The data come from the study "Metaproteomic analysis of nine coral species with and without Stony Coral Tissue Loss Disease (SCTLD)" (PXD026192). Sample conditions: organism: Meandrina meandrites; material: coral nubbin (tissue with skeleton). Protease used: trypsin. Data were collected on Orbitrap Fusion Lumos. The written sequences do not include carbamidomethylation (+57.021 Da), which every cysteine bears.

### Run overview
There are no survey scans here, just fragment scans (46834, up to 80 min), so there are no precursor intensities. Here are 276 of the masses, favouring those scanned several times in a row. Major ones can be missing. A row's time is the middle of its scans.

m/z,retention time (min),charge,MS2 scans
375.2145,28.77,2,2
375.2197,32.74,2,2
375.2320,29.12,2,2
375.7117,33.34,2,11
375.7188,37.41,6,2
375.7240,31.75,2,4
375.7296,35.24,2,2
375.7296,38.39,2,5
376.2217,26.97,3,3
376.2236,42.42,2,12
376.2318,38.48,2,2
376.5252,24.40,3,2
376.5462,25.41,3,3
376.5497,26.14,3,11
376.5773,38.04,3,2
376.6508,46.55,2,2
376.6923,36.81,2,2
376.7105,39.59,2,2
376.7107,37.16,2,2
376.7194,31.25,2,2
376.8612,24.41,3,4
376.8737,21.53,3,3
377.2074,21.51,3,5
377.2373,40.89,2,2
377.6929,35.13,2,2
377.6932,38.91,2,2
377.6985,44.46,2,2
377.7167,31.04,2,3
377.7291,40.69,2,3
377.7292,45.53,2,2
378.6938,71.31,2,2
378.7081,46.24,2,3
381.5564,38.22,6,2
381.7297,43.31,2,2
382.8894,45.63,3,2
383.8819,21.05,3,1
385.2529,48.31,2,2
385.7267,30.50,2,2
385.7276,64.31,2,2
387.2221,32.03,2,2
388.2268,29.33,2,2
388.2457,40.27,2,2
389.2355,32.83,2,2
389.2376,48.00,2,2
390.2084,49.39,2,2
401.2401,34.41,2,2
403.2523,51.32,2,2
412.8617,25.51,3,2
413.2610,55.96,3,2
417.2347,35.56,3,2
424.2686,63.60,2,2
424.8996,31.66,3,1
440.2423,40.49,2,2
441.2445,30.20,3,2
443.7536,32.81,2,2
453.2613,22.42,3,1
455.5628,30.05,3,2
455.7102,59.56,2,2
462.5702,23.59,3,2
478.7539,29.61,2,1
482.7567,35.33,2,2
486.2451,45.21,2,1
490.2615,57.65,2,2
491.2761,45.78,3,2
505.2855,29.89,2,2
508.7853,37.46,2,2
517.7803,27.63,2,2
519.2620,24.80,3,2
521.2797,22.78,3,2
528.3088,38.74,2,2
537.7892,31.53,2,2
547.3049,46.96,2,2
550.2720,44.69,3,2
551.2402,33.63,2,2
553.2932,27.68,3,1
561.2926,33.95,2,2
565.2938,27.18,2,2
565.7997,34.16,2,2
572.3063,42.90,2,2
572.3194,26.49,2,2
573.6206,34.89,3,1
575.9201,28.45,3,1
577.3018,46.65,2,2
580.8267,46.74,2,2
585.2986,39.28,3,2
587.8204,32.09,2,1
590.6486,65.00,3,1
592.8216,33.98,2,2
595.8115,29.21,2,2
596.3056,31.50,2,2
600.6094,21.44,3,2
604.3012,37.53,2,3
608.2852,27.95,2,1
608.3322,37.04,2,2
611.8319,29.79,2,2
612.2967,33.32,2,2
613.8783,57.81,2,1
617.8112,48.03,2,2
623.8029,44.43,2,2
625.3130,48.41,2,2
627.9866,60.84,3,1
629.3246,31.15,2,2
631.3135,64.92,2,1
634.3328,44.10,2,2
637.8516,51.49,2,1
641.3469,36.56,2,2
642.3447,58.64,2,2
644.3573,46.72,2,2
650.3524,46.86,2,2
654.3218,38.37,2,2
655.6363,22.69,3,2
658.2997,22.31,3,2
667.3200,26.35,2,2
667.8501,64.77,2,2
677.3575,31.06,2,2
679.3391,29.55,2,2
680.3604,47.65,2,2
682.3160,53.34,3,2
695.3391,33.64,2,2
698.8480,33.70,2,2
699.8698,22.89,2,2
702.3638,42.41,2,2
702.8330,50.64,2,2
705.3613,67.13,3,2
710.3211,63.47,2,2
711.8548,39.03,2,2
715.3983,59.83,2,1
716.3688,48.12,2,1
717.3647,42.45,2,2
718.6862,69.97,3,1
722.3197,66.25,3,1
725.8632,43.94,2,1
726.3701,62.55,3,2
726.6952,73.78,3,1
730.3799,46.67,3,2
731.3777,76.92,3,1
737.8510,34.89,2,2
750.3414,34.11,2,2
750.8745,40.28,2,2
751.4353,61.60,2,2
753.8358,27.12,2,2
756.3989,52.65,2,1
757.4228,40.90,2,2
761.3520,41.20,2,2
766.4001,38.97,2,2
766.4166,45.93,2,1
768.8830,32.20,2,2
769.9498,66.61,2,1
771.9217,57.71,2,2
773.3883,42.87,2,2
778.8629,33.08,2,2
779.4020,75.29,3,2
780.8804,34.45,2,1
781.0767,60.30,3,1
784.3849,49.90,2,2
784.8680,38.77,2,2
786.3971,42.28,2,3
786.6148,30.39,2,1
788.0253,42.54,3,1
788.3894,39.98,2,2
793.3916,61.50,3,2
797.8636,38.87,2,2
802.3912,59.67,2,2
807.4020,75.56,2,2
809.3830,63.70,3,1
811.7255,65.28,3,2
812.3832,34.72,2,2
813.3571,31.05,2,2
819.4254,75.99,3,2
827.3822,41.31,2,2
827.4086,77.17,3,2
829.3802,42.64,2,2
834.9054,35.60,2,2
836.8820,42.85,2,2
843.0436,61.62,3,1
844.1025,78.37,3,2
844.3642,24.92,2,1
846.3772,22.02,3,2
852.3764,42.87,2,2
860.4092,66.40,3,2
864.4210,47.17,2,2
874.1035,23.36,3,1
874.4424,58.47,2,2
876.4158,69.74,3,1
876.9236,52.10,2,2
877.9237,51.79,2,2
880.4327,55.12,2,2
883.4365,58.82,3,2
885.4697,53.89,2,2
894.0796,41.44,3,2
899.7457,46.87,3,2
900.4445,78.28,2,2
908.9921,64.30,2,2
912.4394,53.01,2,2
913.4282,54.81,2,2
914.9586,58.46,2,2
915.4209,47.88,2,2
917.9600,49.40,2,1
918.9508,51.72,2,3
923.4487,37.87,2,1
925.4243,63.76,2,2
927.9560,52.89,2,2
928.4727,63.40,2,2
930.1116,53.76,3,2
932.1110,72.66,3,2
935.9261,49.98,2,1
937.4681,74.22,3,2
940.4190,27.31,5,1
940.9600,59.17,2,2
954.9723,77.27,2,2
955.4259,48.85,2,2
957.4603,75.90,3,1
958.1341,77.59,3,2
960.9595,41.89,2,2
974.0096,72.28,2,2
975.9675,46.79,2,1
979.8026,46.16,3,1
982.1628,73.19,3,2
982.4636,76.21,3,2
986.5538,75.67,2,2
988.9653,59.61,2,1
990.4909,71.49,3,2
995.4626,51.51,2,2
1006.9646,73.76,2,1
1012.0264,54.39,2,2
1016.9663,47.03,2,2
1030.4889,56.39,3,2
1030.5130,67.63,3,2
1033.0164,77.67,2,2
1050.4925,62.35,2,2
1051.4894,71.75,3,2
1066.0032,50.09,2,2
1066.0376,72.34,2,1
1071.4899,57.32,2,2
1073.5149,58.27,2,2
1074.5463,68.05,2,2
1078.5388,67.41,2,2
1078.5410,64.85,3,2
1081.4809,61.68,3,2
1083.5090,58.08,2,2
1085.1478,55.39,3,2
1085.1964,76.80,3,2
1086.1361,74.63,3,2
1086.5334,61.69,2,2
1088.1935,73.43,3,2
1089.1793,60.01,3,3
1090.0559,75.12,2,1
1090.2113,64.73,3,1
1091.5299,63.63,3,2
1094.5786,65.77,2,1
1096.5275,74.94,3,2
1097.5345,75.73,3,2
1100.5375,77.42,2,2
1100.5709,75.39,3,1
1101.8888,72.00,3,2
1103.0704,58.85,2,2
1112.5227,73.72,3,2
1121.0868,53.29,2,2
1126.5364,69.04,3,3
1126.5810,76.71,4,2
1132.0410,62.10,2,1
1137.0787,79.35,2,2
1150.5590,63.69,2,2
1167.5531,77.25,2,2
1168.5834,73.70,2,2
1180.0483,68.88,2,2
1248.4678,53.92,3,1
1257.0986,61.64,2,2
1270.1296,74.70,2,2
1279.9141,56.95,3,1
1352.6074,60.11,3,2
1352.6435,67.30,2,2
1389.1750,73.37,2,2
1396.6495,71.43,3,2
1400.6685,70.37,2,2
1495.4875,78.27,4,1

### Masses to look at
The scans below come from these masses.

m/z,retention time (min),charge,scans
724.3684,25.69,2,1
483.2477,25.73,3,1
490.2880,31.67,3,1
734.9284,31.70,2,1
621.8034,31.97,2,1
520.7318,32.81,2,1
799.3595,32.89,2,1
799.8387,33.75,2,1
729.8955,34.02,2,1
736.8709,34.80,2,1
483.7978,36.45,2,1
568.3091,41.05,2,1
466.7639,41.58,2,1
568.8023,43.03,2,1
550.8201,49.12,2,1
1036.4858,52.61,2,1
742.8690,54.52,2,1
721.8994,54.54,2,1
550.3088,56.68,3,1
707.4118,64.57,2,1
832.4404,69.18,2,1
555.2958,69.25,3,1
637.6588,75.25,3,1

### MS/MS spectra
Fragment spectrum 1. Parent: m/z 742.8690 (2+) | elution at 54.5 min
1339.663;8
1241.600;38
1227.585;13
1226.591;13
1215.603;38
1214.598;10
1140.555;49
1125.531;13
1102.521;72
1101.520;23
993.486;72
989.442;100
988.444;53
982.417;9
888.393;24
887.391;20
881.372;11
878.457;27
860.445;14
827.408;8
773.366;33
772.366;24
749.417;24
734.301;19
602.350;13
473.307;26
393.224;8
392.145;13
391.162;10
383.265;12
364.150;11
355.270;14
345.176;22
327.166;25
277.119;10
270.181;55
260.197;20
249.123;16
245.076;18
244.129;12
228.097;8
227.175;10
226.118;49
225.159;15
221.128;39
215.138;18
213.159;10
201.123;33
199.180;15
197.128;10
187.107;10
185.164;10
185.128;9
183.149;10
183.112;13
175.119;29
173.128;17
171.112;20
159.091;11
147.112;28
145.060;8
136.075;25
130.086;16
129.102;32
Shortlist:
  GSVTFDEFENVIK (confidence 0.99)
Fragment assignments:
  147.112 y1
  260.197 y2
  473.307 y4
  602.350 y5
  749.417 y6
  878.457 y7
  993.486 y8
  1140.555 y9
  1241.600 y10
  145.060 b2
  244.129 b3
  345.176 b4
  129.102 y1-H2O
  130.086 y1-NH3
  860.445 y7-H2O
  226.118 b3-H2O
  327.166 b4-H2O
  364.150 int. TFD
  391.162 int. FEN
  392.145 int. FDE

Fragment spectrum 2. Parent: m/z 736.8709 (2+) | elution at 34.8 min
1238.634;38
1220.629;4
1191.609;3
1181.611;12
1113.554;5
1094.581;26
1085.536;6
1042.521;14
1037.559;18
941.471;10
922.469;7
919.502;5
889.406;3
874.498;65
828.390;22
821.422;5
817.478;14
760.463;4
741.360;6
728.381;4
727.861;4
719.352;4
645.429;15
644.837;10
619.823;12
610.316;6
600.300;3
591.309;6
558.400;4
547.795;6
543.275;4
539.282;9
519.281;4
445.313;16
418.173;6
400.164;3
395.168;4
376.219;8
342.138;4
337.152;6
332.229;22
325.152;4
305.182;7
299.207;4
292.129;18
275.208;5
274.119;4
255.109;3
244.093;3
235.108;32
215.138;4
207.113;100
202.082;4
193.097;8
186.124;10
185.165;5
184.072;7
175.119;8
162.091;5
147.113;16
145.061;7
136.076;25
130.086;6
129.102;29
Shortlist:
  SFGSGYGGN(+0.98)SLLGKK (confidence 0.99)
Fragment assignments:
  147.113 y1
  275.208 y2
  332.229 y3
  445.313 y4
  558.400 y5
  645.429 y6
  760.463 y7
  817.478 y8
  874.498 y9
  1037.559 y10
  519.281 y10²⁺
  1094.581 y11
  547.795 y11²⁺
  1181.611 y12
  591.309 y12²⁺
  1238.634 y13
  619.823 y13²⁺
  235.108 b2
  292.129 b3
  129.102 y1-H2O
  130.086 y1-NH3
  539.282 y11-NH3²⁺
  1220.629 y13-H2O
  274.119 b3-H2O
  418.173 b5-H2O
  207.113 a2
  727.861 precursor-H2O²⁺
  145.061 int. GS
  184.072 int. GSG-H2O
  186.124 int. GK
  202.082 int. GSG
  299.207 int. LGK
  136.076 immonium Y

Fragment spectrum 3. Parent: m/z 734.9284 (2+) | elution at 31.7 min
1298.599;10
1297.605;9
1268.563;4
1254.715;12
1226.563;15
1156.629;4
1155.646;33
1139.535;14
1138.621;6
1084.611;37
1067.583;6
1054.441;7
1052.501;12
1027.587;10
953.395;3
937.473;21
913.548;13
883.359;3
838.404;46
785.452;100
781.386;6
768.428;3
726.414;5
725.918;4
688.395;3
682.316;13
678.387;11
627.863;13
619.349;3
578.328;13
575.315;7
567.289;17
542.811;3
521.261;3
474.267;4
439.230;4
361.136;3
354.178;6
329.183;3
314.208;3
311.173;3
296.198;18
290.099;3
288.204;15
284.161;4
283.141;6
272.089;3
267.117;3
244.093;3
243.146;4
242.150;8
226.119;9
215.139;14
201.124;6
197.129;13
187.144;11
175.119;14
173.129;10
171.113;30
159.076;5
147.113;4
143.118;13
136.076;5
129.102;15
Shortlist:
  LTVAGNKPITGEIR (confidence 0.99)
Fragment assignments:
  175.119 y1
  288.204 y2
  474.267 y4
  575.315 y5
  688.395 y6
  785.452 y7
  913.548 y8
  1027.587 y9
  1084.611 y10
  542.811 y10²⁺
  1155.646 y11
  578.328 y11²⁺
  1254.715 y12
  627.863 y12²⁺
  678.387 y13²⁺
  215.139 b2
  314.208 b3
  768.428 y7-NH3
  1067.583 y10-NH3
  1138.621 y11-NH3
  619.349 y12-NH3²⁺
  197.129 b2-H2O
  296.198 b3-H2O
  187.144 a2
  725.918 precursor-H2O²⁺
  726.414 precursor-NH3²⁺
  143.118 int. VA-CO
  159.076 int. TG
  171.113 int. VA
  173.129 int. TV-CO
  201.124 int. TV
  243.146 int. NK
  329.183 int. TVAG

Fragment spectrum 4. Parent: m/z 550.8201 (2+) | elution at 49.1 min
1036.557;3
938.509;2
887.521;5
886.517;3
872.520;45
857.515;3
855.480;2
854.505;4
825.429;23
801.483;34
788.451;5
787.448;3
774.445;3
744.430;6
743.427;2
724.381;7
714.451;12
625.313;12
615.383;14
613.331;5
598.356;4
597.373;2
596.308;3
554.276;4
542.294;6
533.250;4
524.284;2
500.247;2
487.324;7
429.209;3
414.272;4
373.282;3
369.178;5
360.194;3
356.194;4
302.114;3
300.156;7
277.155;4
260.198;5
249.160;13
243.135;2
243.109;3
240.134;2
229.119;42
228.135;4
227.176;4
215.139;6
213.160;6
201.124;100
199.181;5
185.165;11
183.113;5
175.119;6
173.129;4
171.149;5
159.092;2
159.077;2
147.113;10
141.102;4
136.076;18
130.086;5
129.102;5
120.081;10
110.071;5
Shortlist:
  DLASVQNLIK (confidence 0.99)
Fragment assignments:
  147.113 y1
  260.198 y2
  373.282 y3
  487.324 y4
  615.383 y5
  714.451 y6
  801.483 y7
  872.520 y8
  229.119 b2
  300.156 b3
  129.102 y1-H2O
  130.086 y1-NH3
  598.356 y5-NH3
  854.505 y8-H2O
  369.178 b4-H2O
  596.308 b6-H2O
  201.124 a2
  159.077 int. AS
  199.181 int. LI-CO
  227.176 int. LI
  228.135 int. VQ
  243.109 int. QN
  356.194 int. QNL
  429.209 int. SVQN

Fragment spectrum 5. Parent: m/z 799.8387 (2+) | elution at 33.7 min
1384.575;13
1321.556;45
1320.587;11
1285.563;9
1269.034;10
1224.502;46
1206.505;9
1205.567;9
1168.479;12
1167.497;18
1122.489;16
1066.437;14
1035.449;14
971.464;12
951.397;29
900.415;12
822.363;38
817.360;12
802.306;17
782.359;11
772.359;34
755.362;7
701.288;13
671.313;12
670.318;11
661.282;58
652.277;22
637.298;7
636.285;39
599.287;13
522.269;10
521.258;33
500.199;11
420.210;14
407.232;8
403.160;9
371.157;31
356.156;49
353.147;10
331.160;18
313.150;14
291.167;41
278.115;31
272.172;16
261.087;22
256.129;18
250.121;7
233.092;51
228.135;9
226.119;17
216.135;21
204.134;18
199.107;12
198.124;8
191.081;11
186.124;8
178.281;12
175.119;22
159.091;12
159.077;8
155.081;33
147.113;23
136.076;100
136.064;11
Shortlist:
  YNPGTDQ(+0.98)WDTESGK (confidence 0.99)
Fragment assignments:
  147.113 y1
  204.134 y2
  291.167 y3
  420.210 y4
  521.258 y5
  636.285 y6
  822.363 y7
  1066.437 y9
  1224.502 y11
  1321.556 y12
  661.282 y12²⁺
  278.115 b2
  186.124 y2-H2O
  652.277 y12-H2O²⁺
  261.087 b2-NH3
  250.121 a2
  155.081 int. PG
  159.077 int. GT
  256.129 int. PGT
  371.157 int. PGTD
  403.160 int. WDT
  500.199 int. PGTDQ(+0.98)
  136.076 immonium Y
  159.091 immonium W

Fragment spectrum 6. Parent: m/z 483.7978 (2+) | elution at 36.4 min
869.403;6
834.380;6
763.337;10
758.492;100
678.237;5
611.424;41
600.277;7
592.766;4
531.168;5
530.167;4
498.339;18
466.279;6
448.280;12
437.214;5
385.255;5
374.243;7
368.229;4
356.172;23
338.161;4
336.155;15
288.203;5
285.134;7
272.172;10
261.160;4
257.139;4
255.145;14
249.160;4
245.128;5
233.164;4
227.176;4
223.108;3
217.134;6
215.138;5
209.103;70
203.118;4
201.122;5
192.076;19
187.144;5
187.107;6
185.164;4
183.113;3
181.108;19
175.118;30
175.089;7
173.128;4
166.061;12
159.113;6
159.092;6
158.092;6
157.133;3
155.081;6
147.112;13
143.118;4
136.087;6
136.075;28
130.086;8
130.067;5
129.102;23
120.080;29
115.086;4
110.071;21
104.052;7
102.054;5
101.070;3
Shortlist:
  AHFIILPR (confidence 0.99)
Fragment assignments:
  175.118 y1
  272.172 y2
  385.255 y3
  498.339 y4
  611.424 y5
  758.492 y6
  448.280 y7²⁺
  209.103 b2
  356.172 b3
  158.092 y1-NH3
  255.145 y2-NH3
  368.229 y3-NH3
  338.161 b3-H2O
  181.108 a2
  227.176 int. II
  233.164 int. FI-CO
  257.139 int. HF-CO
  261.160 int. FI
  285.134 int. HF
  374.243 int. FII
  110.071 immonium H
  120.080 immonium F

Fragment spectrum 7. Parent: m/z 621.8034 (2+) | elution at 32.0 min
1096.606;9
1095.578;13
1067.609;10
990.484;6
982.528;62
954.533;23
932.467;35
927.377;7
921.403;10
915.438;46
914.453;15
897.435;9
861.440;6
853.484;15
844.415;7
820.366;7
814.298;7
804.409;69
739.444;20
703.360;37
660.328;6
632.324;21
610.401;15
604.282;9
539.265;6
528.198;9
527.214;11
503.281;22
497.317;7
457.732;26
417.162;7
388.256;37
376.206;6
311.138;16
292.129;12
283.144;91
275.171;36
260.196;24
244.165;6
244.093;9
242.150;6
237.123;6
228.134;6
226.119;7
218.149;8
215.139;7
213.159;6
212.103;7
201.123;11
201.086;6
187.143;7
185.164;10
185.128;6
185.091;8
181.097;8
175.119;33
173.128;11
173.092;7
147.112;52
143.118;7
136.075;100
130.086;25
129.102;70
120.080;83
Shortlist:
  FYQTAEDIGAK (confidence 0.99)
Fragment assignments:
  147.112 y1
  218.149 y2
  275.171 y3
  388.256 y4
  503.281 y5
  632.324 y6
  703.360 y7
  804.409 y8
  932.467 y9
  311.138 b2
  129.102 y1-H2O
  130.086 y1-NH3
  201.123 y2-NH3
  914.453 y9-H2O
  915.438 y9-NH3
  457.732 y9-H2O²⁺
  539.265 y10-H2O²⁺
  283.144 a2
  173.092 int. TA
  201.086 int. AE
  242.150 int. IGA
  292.129 int. YQ
  417.162 int. TAED
  120.080 immonium F
  136.075 immonium Y

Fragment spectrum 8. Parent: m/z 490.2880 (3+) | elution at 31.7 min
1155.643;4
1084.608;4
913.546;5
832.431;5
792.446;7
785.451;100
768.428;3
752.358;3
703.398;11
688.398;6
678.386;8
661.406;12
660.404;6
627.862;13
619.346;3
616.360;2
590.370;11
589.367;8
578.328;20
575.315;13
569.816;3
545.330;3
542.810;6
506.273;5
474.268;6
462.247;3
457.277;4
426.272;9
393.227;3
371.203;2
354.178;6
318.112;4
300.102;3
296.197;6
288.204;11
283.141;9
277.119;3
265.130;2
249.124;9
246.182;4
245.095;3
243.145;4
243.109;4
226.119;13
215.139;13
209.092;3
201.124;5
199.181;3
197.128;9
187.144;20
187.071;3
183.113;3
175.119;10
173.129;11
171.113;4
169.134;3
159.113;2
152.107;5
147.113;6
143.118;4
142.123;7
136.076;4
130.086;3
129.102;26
Same neutral mass as scan 3, in a different charge state and at about the same time. The peaks in common include that scan's y7, y8, y10, y10²⁺, y11, y11²⁺, y12²⁺ and y13²⁺.
Shortlist:
  LTVAGNKPITGEIR (confidence 0.99)
Fragment assignments:
  175.119 y1
  288.204 y2
  474.268 y4
  575.315 y5
  688.398 y6
  785.451 y7
  393.227 y7²⁺
  913.546 y8
  457.277 y8²⁺
  1084.608 y10
  542.810 y10²⁺
  1155.643 y11
  578.328 y11²⁺
  627.862 y12²⁺
  678.386 y13²⁺
  215.139 b2
  768.428 y7-NH3
  569.816 y11-NH3²⁺
  619.346 y12-NH3²⁺
  197.128 b2-H2O
  296.197 b3-H2O
  187.144 a2
  143.118 int. VA-CO
  171.113 int. VA
  173.129 int. TV-CO
  183.113 int. TV-H2O
  187.071 int. GE
  201.124 int. TV
  243.109 int. AGN
  243.145 int. NK
  371.203 int. AGNK

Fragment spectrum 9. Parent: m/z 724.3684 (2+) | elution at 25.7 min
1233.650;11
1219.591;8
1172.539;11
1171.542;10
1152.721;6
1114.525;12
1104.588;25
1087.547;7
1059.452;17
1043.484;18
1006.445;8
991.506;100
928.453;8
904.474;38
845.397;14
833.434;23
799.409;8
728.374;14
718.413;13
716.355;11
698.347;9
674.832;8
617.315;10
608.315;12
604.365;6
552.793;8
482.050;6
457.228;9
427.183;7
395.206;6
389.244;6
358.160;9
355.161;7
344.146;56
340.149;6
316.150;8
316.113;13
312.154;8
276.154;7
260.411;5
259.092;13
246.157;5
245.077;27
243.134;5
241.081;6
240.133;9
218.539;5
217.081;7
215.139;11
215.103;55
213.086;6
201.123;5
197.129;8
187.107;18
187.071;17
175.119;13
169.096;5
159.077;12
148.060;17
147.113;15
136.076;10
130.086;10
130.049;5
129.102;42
Shortlist:
  VDELSAN(+0.98)NSKLEK (confidence 0.95)
Fragment assignments:
  147.113 y1
  276.154 y2
  389.244 y3
  604.365 y5
  718.413 y6
  833.434 y7
  904.474 y8
  991.506 y9
  1104.588 y10
  552.793 y10²⁺
  617.315 y11²⁺
  674.832 y12²⁺
  215.103 b2
  344.146 b3
  457.228 b4
  129.102 y1-H2O
  130.086 y1-NH3
  608.315 y11-H2O²⁺
  187.107 a2
  316.150 a3
  159.077 int. SA
  187.071 int. AN(+0.98)
  201.123 int. LS
  215.139 int. EL-CO
  217.081 int. DE-CO
  243.134 int. EL
  245.077 int. DE
  340.149 int. DEL-H2O
  358.160 int. DEL

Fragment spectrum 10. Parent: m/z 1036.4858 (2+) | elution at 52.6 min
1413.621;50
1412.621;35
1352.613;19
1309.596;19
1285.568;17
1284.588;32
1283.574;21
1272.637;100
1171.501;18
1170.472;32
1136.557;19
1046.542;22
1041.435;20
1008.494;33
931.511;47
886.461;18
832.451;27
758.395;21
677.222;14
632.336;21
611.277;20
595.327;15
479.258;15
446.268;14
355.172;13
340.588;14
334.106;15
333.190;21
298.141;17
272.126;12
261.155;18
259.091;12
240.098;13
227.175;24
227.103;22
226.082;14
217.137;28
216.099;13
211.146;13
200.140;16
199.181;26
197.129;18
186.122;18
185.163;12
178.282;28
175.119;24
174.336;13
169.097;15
Shortlist: unknown

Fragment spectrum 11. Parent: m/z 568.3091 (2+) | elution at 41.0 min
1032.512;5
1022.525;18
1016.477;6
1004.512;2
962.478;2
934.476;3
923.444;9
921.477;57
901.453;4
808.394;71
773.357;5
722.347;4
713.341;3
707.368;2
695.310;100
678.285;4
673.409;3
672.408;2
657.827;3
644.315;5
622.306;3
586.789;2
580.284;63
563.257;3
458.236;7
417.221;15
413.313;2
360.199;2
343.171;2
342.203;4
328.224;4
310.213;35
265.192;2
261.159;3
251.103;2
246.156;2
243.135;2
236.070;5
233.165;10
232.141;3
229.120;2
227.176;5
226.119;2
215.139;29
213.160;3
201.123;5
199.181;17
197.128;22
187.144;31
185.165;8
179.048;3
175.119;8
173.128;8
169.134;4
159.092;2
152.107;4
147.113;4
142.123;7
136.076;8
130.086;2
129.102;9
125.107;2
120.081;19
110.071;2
Shortlist:
  LTLIDYGNAR (confidence 0.99)
Fragment assignments:
  175.119 y1
  246.156 y2
  360.199 y3
  417.221 y4
  580.284 y5
  695.310 y6
  808.394 y7
  921.477 y8
  1022.525 y9
  215.139 b2
  328.224 b3
  343.171 y3-NH3
  563.257 y5-NH3
  678.285 y6-NH3
  1004.512 y9-H2O
  197.128 b2-H2O
  310.213 b3-H2O
  187.144 a2
  199.181 int. LI-CO
  201.123 int. ID-CO
  227.176 int. LI
  229.120 int. ID
  342.203 int. LID
  136.076 immonium Y

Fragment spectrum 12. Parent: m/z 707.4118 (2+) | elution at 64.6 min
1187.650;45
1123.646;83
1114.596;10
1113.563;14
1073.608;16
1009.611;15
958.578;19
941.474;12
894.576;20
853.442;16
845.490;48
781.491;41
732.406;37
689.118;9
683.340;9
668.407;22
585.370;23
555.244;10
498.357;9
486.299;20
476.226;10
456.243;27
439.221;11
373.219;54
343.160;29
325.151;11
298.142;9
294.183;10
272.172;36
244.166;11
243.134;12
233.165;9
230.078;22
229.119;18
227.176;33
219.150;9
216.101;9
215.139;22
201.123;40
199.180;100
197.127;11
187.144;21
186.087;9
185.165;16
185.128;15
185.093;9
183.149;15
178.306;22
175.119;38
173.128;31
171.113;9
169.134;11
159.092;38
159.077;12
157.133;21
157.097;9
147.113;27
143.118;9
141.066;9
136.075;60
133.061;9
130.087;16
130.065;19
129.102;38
Shortlist:
  LINDLLM(+15.99)VLTPR (confidence 0.99)
Fragment assignments:
  175.119 y1
  272.172 y2
  373.219 y3
  486.299 y4
  585.370 y5
  732.406 y6
  845.490 y7
  958.578 y8
  1073.608 y9
  1187.650 y10
  227.176 b2
  456.243 b4
  668.407 y6-CH4SO
  781.491 y7-CH4SO
  894.576 y8-CH4SO
  1123.646 y10-CH4SO
  439.221 b4-NH3
  199.180 a2
  343.160 int. IND

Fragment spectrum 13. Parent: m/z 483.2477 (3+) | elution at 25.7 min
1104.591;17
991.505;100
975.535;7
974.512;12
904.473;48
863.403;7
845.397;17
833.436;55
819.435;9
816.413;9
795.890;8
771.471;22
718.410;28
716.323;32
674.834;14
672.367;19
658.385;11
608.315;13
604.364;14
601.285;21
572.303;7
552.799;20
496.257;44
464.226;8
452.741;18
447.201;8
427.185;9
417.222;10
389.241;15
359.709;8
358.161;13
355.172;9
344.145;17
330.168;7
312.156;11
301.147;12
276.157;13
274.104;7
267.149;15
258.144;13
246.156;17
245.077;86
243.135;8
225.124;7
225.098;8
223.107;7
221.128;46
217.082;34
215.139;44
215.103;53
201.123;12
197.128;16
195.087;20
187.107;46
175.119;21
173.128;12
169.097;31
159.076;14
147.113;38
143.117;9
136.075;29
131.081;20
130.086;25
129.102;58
The same neutral mass as scan 9, at another charge and at about the same time. Shared peaks include that scan's y5, y6, y7, y8, y9, y10, y10²⁺ and y12²⁺.
Shortlist:
  VDELSAN(+0.98)NSKLEK (confidence 0.99)
Fragment assignments:
  147.113 y1
  276.157 y2
  389.241 y3
  604.364 y5
  718.410 y6
  359.709 y6²⁺
  833.436 y7
  417.222 y7²⁺
  904.473 y8
  452.741 y8²⁺
  991.505 y9
  496.257 y9²⁺
  1104.591 y10
  552.799 y10²⁺
  674.834 y12²⁺
  215.103 b2
  344.145 b3
  129.102 y1-H2O
  130.086 y1-NH3
  258.144 y2-H2O
  816.413 y7-NH3
  608.315 y11-H2O²⁺
  187.107 a2
  131.081 int. SA-CO
  159.076 int. SA
  173.128 int. LS-CO
  201.123 int. LS
  215.139 int. EL-CO
  217.082 int. DE-CO
  225.124 int. EL-H2O
  243.135 int. EL
  245.077 int. DE
  274.104 int. SAN(+0.98)
  312.156 int. ELS-H2O
  330.168 int. ELS
  358.161 int. DEL

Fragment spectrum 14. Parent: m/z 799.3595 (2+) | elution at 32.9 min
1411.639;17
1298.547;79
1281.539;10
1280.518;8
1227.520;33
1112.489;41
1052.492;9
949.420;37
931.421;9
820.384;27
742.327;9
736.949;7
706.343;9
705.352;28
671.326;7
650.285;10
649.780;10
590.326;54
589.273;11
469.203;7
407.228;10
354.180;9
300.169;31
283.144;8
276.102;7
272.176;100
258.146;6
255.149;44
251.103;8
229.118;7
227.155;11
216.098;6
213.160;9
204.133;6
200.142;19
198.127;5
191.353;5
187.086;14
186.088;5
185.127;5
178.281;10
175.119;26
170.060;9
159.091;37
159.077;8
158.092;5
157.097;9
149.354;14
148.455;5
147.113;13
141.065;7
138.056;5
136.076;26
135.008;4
Shortlist:
  WLADYEDDGKTER (confidence 0.99)
Fragment assignments:
  175.119 y1
  590.326 y5
  705.352 y6
  820.384 y7
  949.420 y8
  1112.489 y9
  1227.520 y10
  1298.547 y11
  649.780 y11²⁺
  1411.639 y12
  300.169 b2
  158.092 y1-NH3
  931.421 y8-H2O
  1281.539 y11-NH3
  272.176 a2
  185.127 int. LA
  136.076 immonium Y
  159.091 immonium W
  650.285 y11²⁺ isotope

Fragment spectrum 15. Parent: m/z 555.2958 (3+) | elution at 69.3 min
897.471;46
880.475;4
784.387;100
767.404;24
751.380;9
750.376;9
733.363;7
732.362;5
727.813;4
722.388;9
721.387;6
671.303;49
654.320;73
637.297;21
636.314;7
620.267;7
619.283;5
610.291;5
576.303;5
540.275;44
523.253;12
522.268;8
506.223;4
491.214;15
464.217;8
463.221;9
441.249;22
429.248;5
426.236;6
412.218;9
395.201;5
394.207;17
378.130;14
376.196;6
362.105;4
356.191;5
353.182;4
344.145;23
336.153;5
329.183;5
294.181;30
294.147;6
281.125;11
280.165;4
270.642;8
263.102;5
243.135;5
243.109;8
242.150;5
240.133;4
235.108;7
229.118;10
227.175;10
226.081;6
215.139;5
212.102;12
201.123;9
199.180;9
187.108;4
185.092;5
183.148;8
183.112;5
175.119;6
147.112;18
Shortlist:
  NPSLQNLLLDDFFK (confidence 0.98)
Fragment assignments:
  147.112 y1
  294.181 y2
  441.249 y3
  671.303 y5
  336.153 y5²⁺
  784.387 y6
  897.471 y7
  212.102 b2
  412.218 b4
  540.275 b5
  654.320 b6
  767.404 b7
  281.125 b3-H2O
  394.207 b4-H2O
  522.268 b5-H2O
  523.253 b5-NH3
  636.314 b6-H2O
  637.297 b6-NH3
  750.376 b7-NH3
  183.112 int. SL-H2O
  185.092 int. PS
  199.180 int. LL-CO
  201.123 int. SL
  227.175 int. LL
  229.118 int. LD
  235.108 int. DF-CO
  242.150 int. LQ
  243.109 int. QN
  263.102 int. DF
  329.183 int. SLQ
  344.145 int. LDD
  356.191 int. LQN
  378.130 int. DDF
  426.236 int. PSLQ
  491.214 int. LDDF

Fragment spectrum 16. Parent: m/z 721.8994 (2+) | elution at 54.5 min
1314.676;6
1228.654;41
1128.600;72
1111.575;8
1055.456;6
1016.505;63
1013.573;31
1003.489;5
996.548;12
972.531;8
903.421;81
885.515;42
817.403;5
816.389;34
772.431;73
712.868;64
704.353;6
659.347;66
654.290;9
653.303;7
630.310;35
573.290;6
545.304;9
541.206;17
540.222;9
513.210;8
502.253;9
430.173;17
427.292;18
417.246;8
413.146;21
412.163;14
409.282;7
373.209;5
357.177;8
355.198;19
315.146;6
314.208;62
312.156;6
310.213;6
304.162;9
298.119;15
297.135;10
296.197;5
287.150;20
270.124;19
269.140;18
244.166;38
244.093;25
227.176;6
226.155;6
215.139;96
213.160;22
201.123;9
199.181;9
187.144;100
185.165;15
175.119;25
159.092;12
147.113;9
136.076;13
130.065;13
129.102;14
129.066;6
Shortlist:
  TIVLLSWGAEEPK (confidence 0.99)
Fragment assignments:
  147.113 y1
  244.166 y2
  373.209 y3
  502.253 y4
  573.290 y5
  630.310 y6
  816.389 y7
  903.421 y8
  1016.505 y9
  1228.654 y11
  215.139 b2
  314.208 b3
  427.292 b4
  129.102 y1-H2O
  226.155 y2-H2O
  355.198 y3-H2O
  1111.575 y10-H2O
  296.197 b3-H2O
  409.282 b4-H2O
  187.144 a2
  129.066 int. GA
  185.165 int. IV-CO
  199.181 int. LL-CO
  201.123 int. LS
  213.160 int. IV
  227.176 int. LL
  315.146 int. WGA
  159.092 immonium W

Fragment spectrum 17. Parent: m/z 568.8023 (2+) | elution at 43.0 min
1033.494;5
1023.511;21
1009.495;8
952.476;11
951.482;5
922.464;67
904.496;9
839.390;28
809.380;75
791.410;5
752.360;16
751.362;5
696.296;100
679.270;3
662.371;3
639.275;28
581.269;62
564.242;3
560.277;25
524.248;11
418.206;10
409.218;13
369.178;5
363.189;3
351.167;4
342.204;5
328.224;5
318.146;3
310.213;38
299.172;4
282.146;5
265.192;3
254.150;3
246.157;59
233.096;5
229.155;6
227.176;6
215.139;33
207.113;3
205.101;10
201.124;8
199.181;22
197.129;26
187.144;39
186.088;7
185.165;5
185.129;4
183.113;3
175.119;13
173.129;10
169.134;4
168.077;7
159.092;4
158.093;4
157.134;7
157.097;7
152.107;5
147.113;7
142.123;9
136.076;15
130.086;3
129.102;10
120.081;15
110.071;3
Relative to scan 11, the neutral mass is about 0.99 Da heavier. Shared peaks include scan 11's b2, b3, y1 and y2. Shifted by that mass: that scan's y4 to 418.206, y5 to 581.269, y6 to 696.296, y7 to 809.380, y8 to 922.464.
Shortlist:
  LTLIDYGN(+0.98)AR (confidence 0.99)
Fragment assignments:
  175.119 y1
  246.157 y2
  418.206 y4
  581.269 y5
  696.296 y6
  809.380 y7
  922.464 y8
  1023.511 y9
  215.139 b2
  328.224 b3
  158.093 y1-NH3
  564.242 y5-NH3
  679.270 y6-NH3
  197.129 b2-H2O
  310.213 b3-H2O
  187.144 a2
  199.181 int. LI-CO
  227.176 int. LI
  342.204 int. LID
  136.076 immonium Y

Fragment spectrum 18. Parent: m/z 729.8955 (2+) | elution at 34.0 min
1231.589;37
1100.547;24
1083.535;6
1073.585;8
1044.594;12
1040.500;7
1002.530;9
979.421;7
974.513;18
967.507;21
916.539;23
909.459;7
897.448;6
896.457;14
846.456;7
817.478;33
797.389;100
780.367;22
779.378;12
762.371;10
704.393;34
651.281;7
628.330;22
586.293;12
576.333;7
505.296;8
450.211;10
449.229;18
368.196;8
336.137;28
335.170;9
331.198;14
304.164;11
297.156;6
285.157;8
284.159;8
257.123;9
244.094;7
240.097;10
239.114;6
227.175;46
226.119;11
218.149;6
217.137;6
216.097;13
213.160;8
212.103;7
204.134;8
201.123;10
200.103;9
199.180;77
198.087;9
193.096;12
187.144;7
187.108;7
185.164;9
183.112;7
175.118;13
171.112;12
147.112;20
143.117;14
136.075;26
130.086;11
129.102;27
Shortlist:
  ASQQQVLGAATSVAK (confidence 0.90)
Fragment assignments:
  147.112 y1
  218.149 y2
  505.296 y5
  576.333 y6
  704.393 y8
  817.478 y9
  916.539 y10
  1044.594 y11
  129.102 y1-H2O
  130.086 y1-NH3
  201.123 y2-NH3

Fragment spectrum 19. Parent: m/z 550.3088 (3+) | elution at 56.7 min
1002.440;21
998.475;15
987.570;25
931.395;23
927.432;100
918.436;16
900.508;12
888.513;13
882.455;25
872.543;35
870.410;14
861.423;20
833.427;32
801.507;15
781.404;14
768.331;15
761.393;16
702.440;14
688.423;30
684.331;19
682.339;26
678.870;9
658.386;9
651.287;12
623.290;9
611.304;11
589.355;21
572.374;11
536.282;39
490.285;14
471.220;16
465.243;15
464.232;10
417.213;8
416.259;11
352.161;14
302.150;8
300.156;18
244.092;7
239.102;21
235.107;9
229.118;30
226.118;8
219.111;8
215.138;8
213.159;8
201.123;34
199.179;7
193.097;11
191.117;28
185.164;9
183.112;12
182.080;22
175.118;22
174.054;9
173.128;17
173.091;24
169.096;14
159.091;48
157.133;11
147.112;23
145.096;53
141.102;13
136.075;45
Shortlist:
  N(+0.98)VHLAPQWLVTLEK (confidence 0.95)
Fragment assignments:
  147.112 y1
  490.285 y4
  589.355 y5
  702.440 y6
  888.513 y7
  352.161 b3
  465.243 b4
  536.282 b5
  761.393 b7
  678.870 b12-NH3²⁺
  159.091 immonium W

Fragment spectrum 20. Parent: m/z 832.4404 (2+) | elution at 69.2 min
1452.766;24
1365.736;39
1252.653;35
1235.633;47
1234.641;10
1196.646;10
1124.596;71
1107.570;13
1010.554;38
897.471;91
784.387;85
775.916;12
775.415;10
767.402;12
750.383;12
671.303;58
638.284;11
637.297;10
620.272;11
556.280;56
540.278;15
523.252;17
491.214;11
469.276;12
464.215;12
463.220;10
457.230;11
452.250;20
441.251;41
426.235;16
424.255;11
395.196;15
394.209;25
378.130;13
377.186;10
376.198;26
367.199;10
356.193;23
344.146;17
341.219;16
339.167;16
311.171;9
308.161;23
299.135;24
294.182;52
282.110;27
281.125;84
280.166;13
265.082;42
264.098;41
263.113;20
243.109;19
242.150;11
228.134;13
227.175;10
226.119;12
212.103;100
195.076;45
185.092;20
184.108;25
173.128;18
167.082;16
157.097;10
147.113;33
Same neutral mass as scan 15, in a different charge state and at about the same time. The peaks in common include that scan's b5, b7, y1, y2, y3, y5, y6 and y7.
Shortlist:
  NPSLQNLLLDDFFK (confidence 0.99)
Fragment assignments:
  147.113 y1
  294.182 y2
  441.251 y3
  556.280 y4
  671.303 y5
  784.387 y6
  897.471 y7
  1010.554 y8
  1124.596 y9
  1252.653 y10
  1365.736 y11
  1452.766 y12
  775.415 y13²⁺
  212.103 b2
  299.135 b3
  540.278 b5
  767.402 b7
  1107.570 y9-NH3
  1234.641 y10-H2O
  1235.633 y10-NH3
  195.076 b2-NH3
  281.125 b3-H2O
  282.110 b3-NH3
  394.209 b4-H2O
  395.196 b4-NH3
  523.252 b5-NH3
  637.297 b6-NH3
  750.383 b7-NH3
  184.108 a2
  157.097 int. PS-CO
  167.082 int. PS-H2O
  185.092 int. PS
  227.175 int. LL
  228.134 int. NL
  242.150 int. LQ
  243.109 int. QN
  341.219 int. NLL
  344.146 int. LDD
  356.193 int. LQN
  378.130 int. DDF
  426.235 int. PSLQ
  457.230 int. LLDD
  469.276 int. LQNL
  491.214 int. LDDF
  775.916 y13²⁺ isotope

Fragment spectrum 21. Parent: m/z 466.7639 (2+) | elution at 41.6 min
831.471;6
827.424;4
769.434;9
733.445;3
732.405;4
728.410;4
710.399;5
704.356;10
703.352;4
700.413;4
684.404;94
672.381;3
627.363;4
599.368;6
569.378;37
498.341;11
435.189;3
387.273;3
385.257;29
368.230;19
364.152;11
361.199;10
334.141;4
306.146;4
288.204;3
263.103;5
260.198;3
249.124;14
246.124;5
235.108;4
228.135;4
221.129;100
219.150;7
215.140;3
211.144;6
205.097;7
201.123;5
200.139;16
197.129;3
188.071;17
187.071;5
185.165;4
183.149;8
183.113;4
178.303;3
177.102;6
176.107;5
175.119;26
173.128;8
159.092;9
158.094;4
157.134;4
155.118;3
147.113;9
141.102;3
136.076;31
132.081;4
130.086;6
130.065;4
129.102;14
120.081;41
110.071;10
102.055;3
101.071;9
Shortlist:
  TFDAIPLR (confidence 0.99)
Fragment assignments:
  175.119 y1
  288.204 y2
  385.257 y3
  498.341 y4
  569.378 y5
  684.404 y6
  831.471 y7
  249.124 b2
  364.152 b3
  435.189 b4
  158.094 y1-NH3
  368.230 y3-NH3
  221.129 a2
  183.149 int. IP-CO
  187.071 int. DA
  211.144 int. IP
  235.108 int. FD-CO
  263.103 int. FD
  334.141 int. FDA
  120.081 immonium F

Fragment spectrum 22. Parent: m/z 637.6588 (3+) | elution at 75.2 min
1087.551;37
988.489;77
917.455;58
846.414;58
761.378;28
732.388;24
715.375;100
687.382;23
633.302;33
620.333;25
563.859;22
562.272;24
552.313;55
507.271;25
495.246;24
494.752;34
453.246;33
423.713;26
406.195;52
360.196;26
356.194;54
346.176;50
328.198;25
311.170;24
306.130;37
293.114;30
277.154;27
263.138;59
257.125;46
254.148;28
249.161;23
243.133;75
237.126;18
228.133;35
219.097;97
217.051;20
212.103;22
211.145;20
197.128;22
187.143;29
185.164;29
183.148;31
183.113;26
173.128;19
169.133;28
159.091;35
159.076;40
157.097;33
Shortlist:
  VGAGAPVYMAAVLEYLSAE (confidence 0.99)
Fragment assignments:
  219.097 y2
  306.130 y3
  157.097 b2
  228.133 b3
  356.194 b5
  453.246 b6
  552.313 b7
  715.375 b8
  846.414 b9
  917.455 b10
  988.489 b11
  1087.551 b12
  328.198 a5
  687.382 a8
  257.125 int. GAGA
  406.195 int. LEY
  562.272 int. PVYMA
  633.302 int. PVYMAA

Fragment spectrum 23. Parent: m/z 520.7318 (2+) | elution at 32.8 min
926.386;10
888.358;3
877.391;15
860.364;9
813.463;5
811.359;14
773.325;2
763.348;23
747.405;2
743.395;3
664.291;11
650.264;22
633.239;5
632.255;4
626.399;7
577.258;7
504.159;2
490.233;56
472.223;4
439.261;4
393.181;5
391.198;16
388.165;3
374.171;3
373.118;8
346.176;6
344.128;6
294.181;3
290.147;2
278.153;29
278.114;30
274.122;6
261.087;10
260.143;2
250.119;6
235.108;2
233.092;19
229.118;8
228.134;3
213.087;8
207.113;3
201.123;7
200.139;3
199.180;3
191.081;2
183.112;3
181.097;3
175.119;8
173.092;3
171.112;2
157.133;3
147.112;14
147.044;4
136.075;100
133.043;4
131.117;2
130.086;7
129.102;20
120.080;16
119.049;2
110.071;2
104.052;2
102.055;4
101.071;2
Shortlist:
  YNLCPDMK (confidence 0.99)
Fragment assignments:
  147.112 y1
  278.153 y2
  393.181 y3
  490.233 y4
  650.264 y5
  763.348 y6
  877.391 y7
  278.114 b2
  391.198 b3
  129.102 y1-H2O
  130.086 y1-NH3
  260.143 y2-H2O
  472.223 y4-H2O
  632.255 y5-H2O
  633.239 y5-NH3
  860.364 y7-NH3
  261.087 b2-NH3
  374.171 b3-NH3
  250.119 a2
  200.139 int. NL-CO
  213.087 int. PD
  228.134 int. NL
  274.122 int. LC
  344.128 int. PDM
  373.118 int. CPD
  388.165 int. NLC
  504.159 int. CPDM
  104.052 immonium M
  133.043 immonium C(cam)
  136.075 immonium Y

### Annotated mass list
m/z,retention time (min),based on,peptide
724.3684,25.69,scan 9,VDELSAN(+0.98)NSKLEK
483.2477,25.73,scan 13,VDELSAN(+0.98)NSKLEK
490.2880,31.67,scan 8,LTVAGNKPITGEIR
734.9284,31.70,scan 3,LTVAGNKPITGEIR
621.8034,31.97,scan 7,FYQTAEDIGAK
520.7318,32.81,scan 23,YNLCPDMK
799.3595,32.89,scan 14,WLADYEDDGKTER
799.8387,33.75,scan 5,YNPGTDQ(+0.98)WDTESGK
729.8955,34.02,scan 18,ASQQQVLGAATSVAK
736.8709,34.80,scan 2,SFGSGYGGN(+0.98)SLLGKK
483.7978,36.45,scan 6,AHFIILPR
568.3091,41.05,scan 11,LTLIDYGNAR
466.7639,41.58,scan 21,TFDAIPLR
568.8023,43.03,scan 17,LTLIDYGN(+0.98)AR
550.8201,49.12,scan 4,DLASVQNLIK
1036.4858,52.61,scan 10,unlabelled
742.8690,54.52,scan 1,GSVTFDEFENVIK
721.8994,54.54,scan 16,TIVLLSWGAEEPK
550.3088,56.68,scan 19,N(+0.98)VHLAPQWLVTLEK
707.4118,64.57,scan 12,LINDLLM(+15.99)VLTPR
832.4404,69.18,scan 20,NPSLQNLLLDDFFK
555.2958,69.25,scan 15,NPSLQNLLLDDFFK
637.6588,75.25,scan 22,VGAGAPVYMAAVLEYLSAE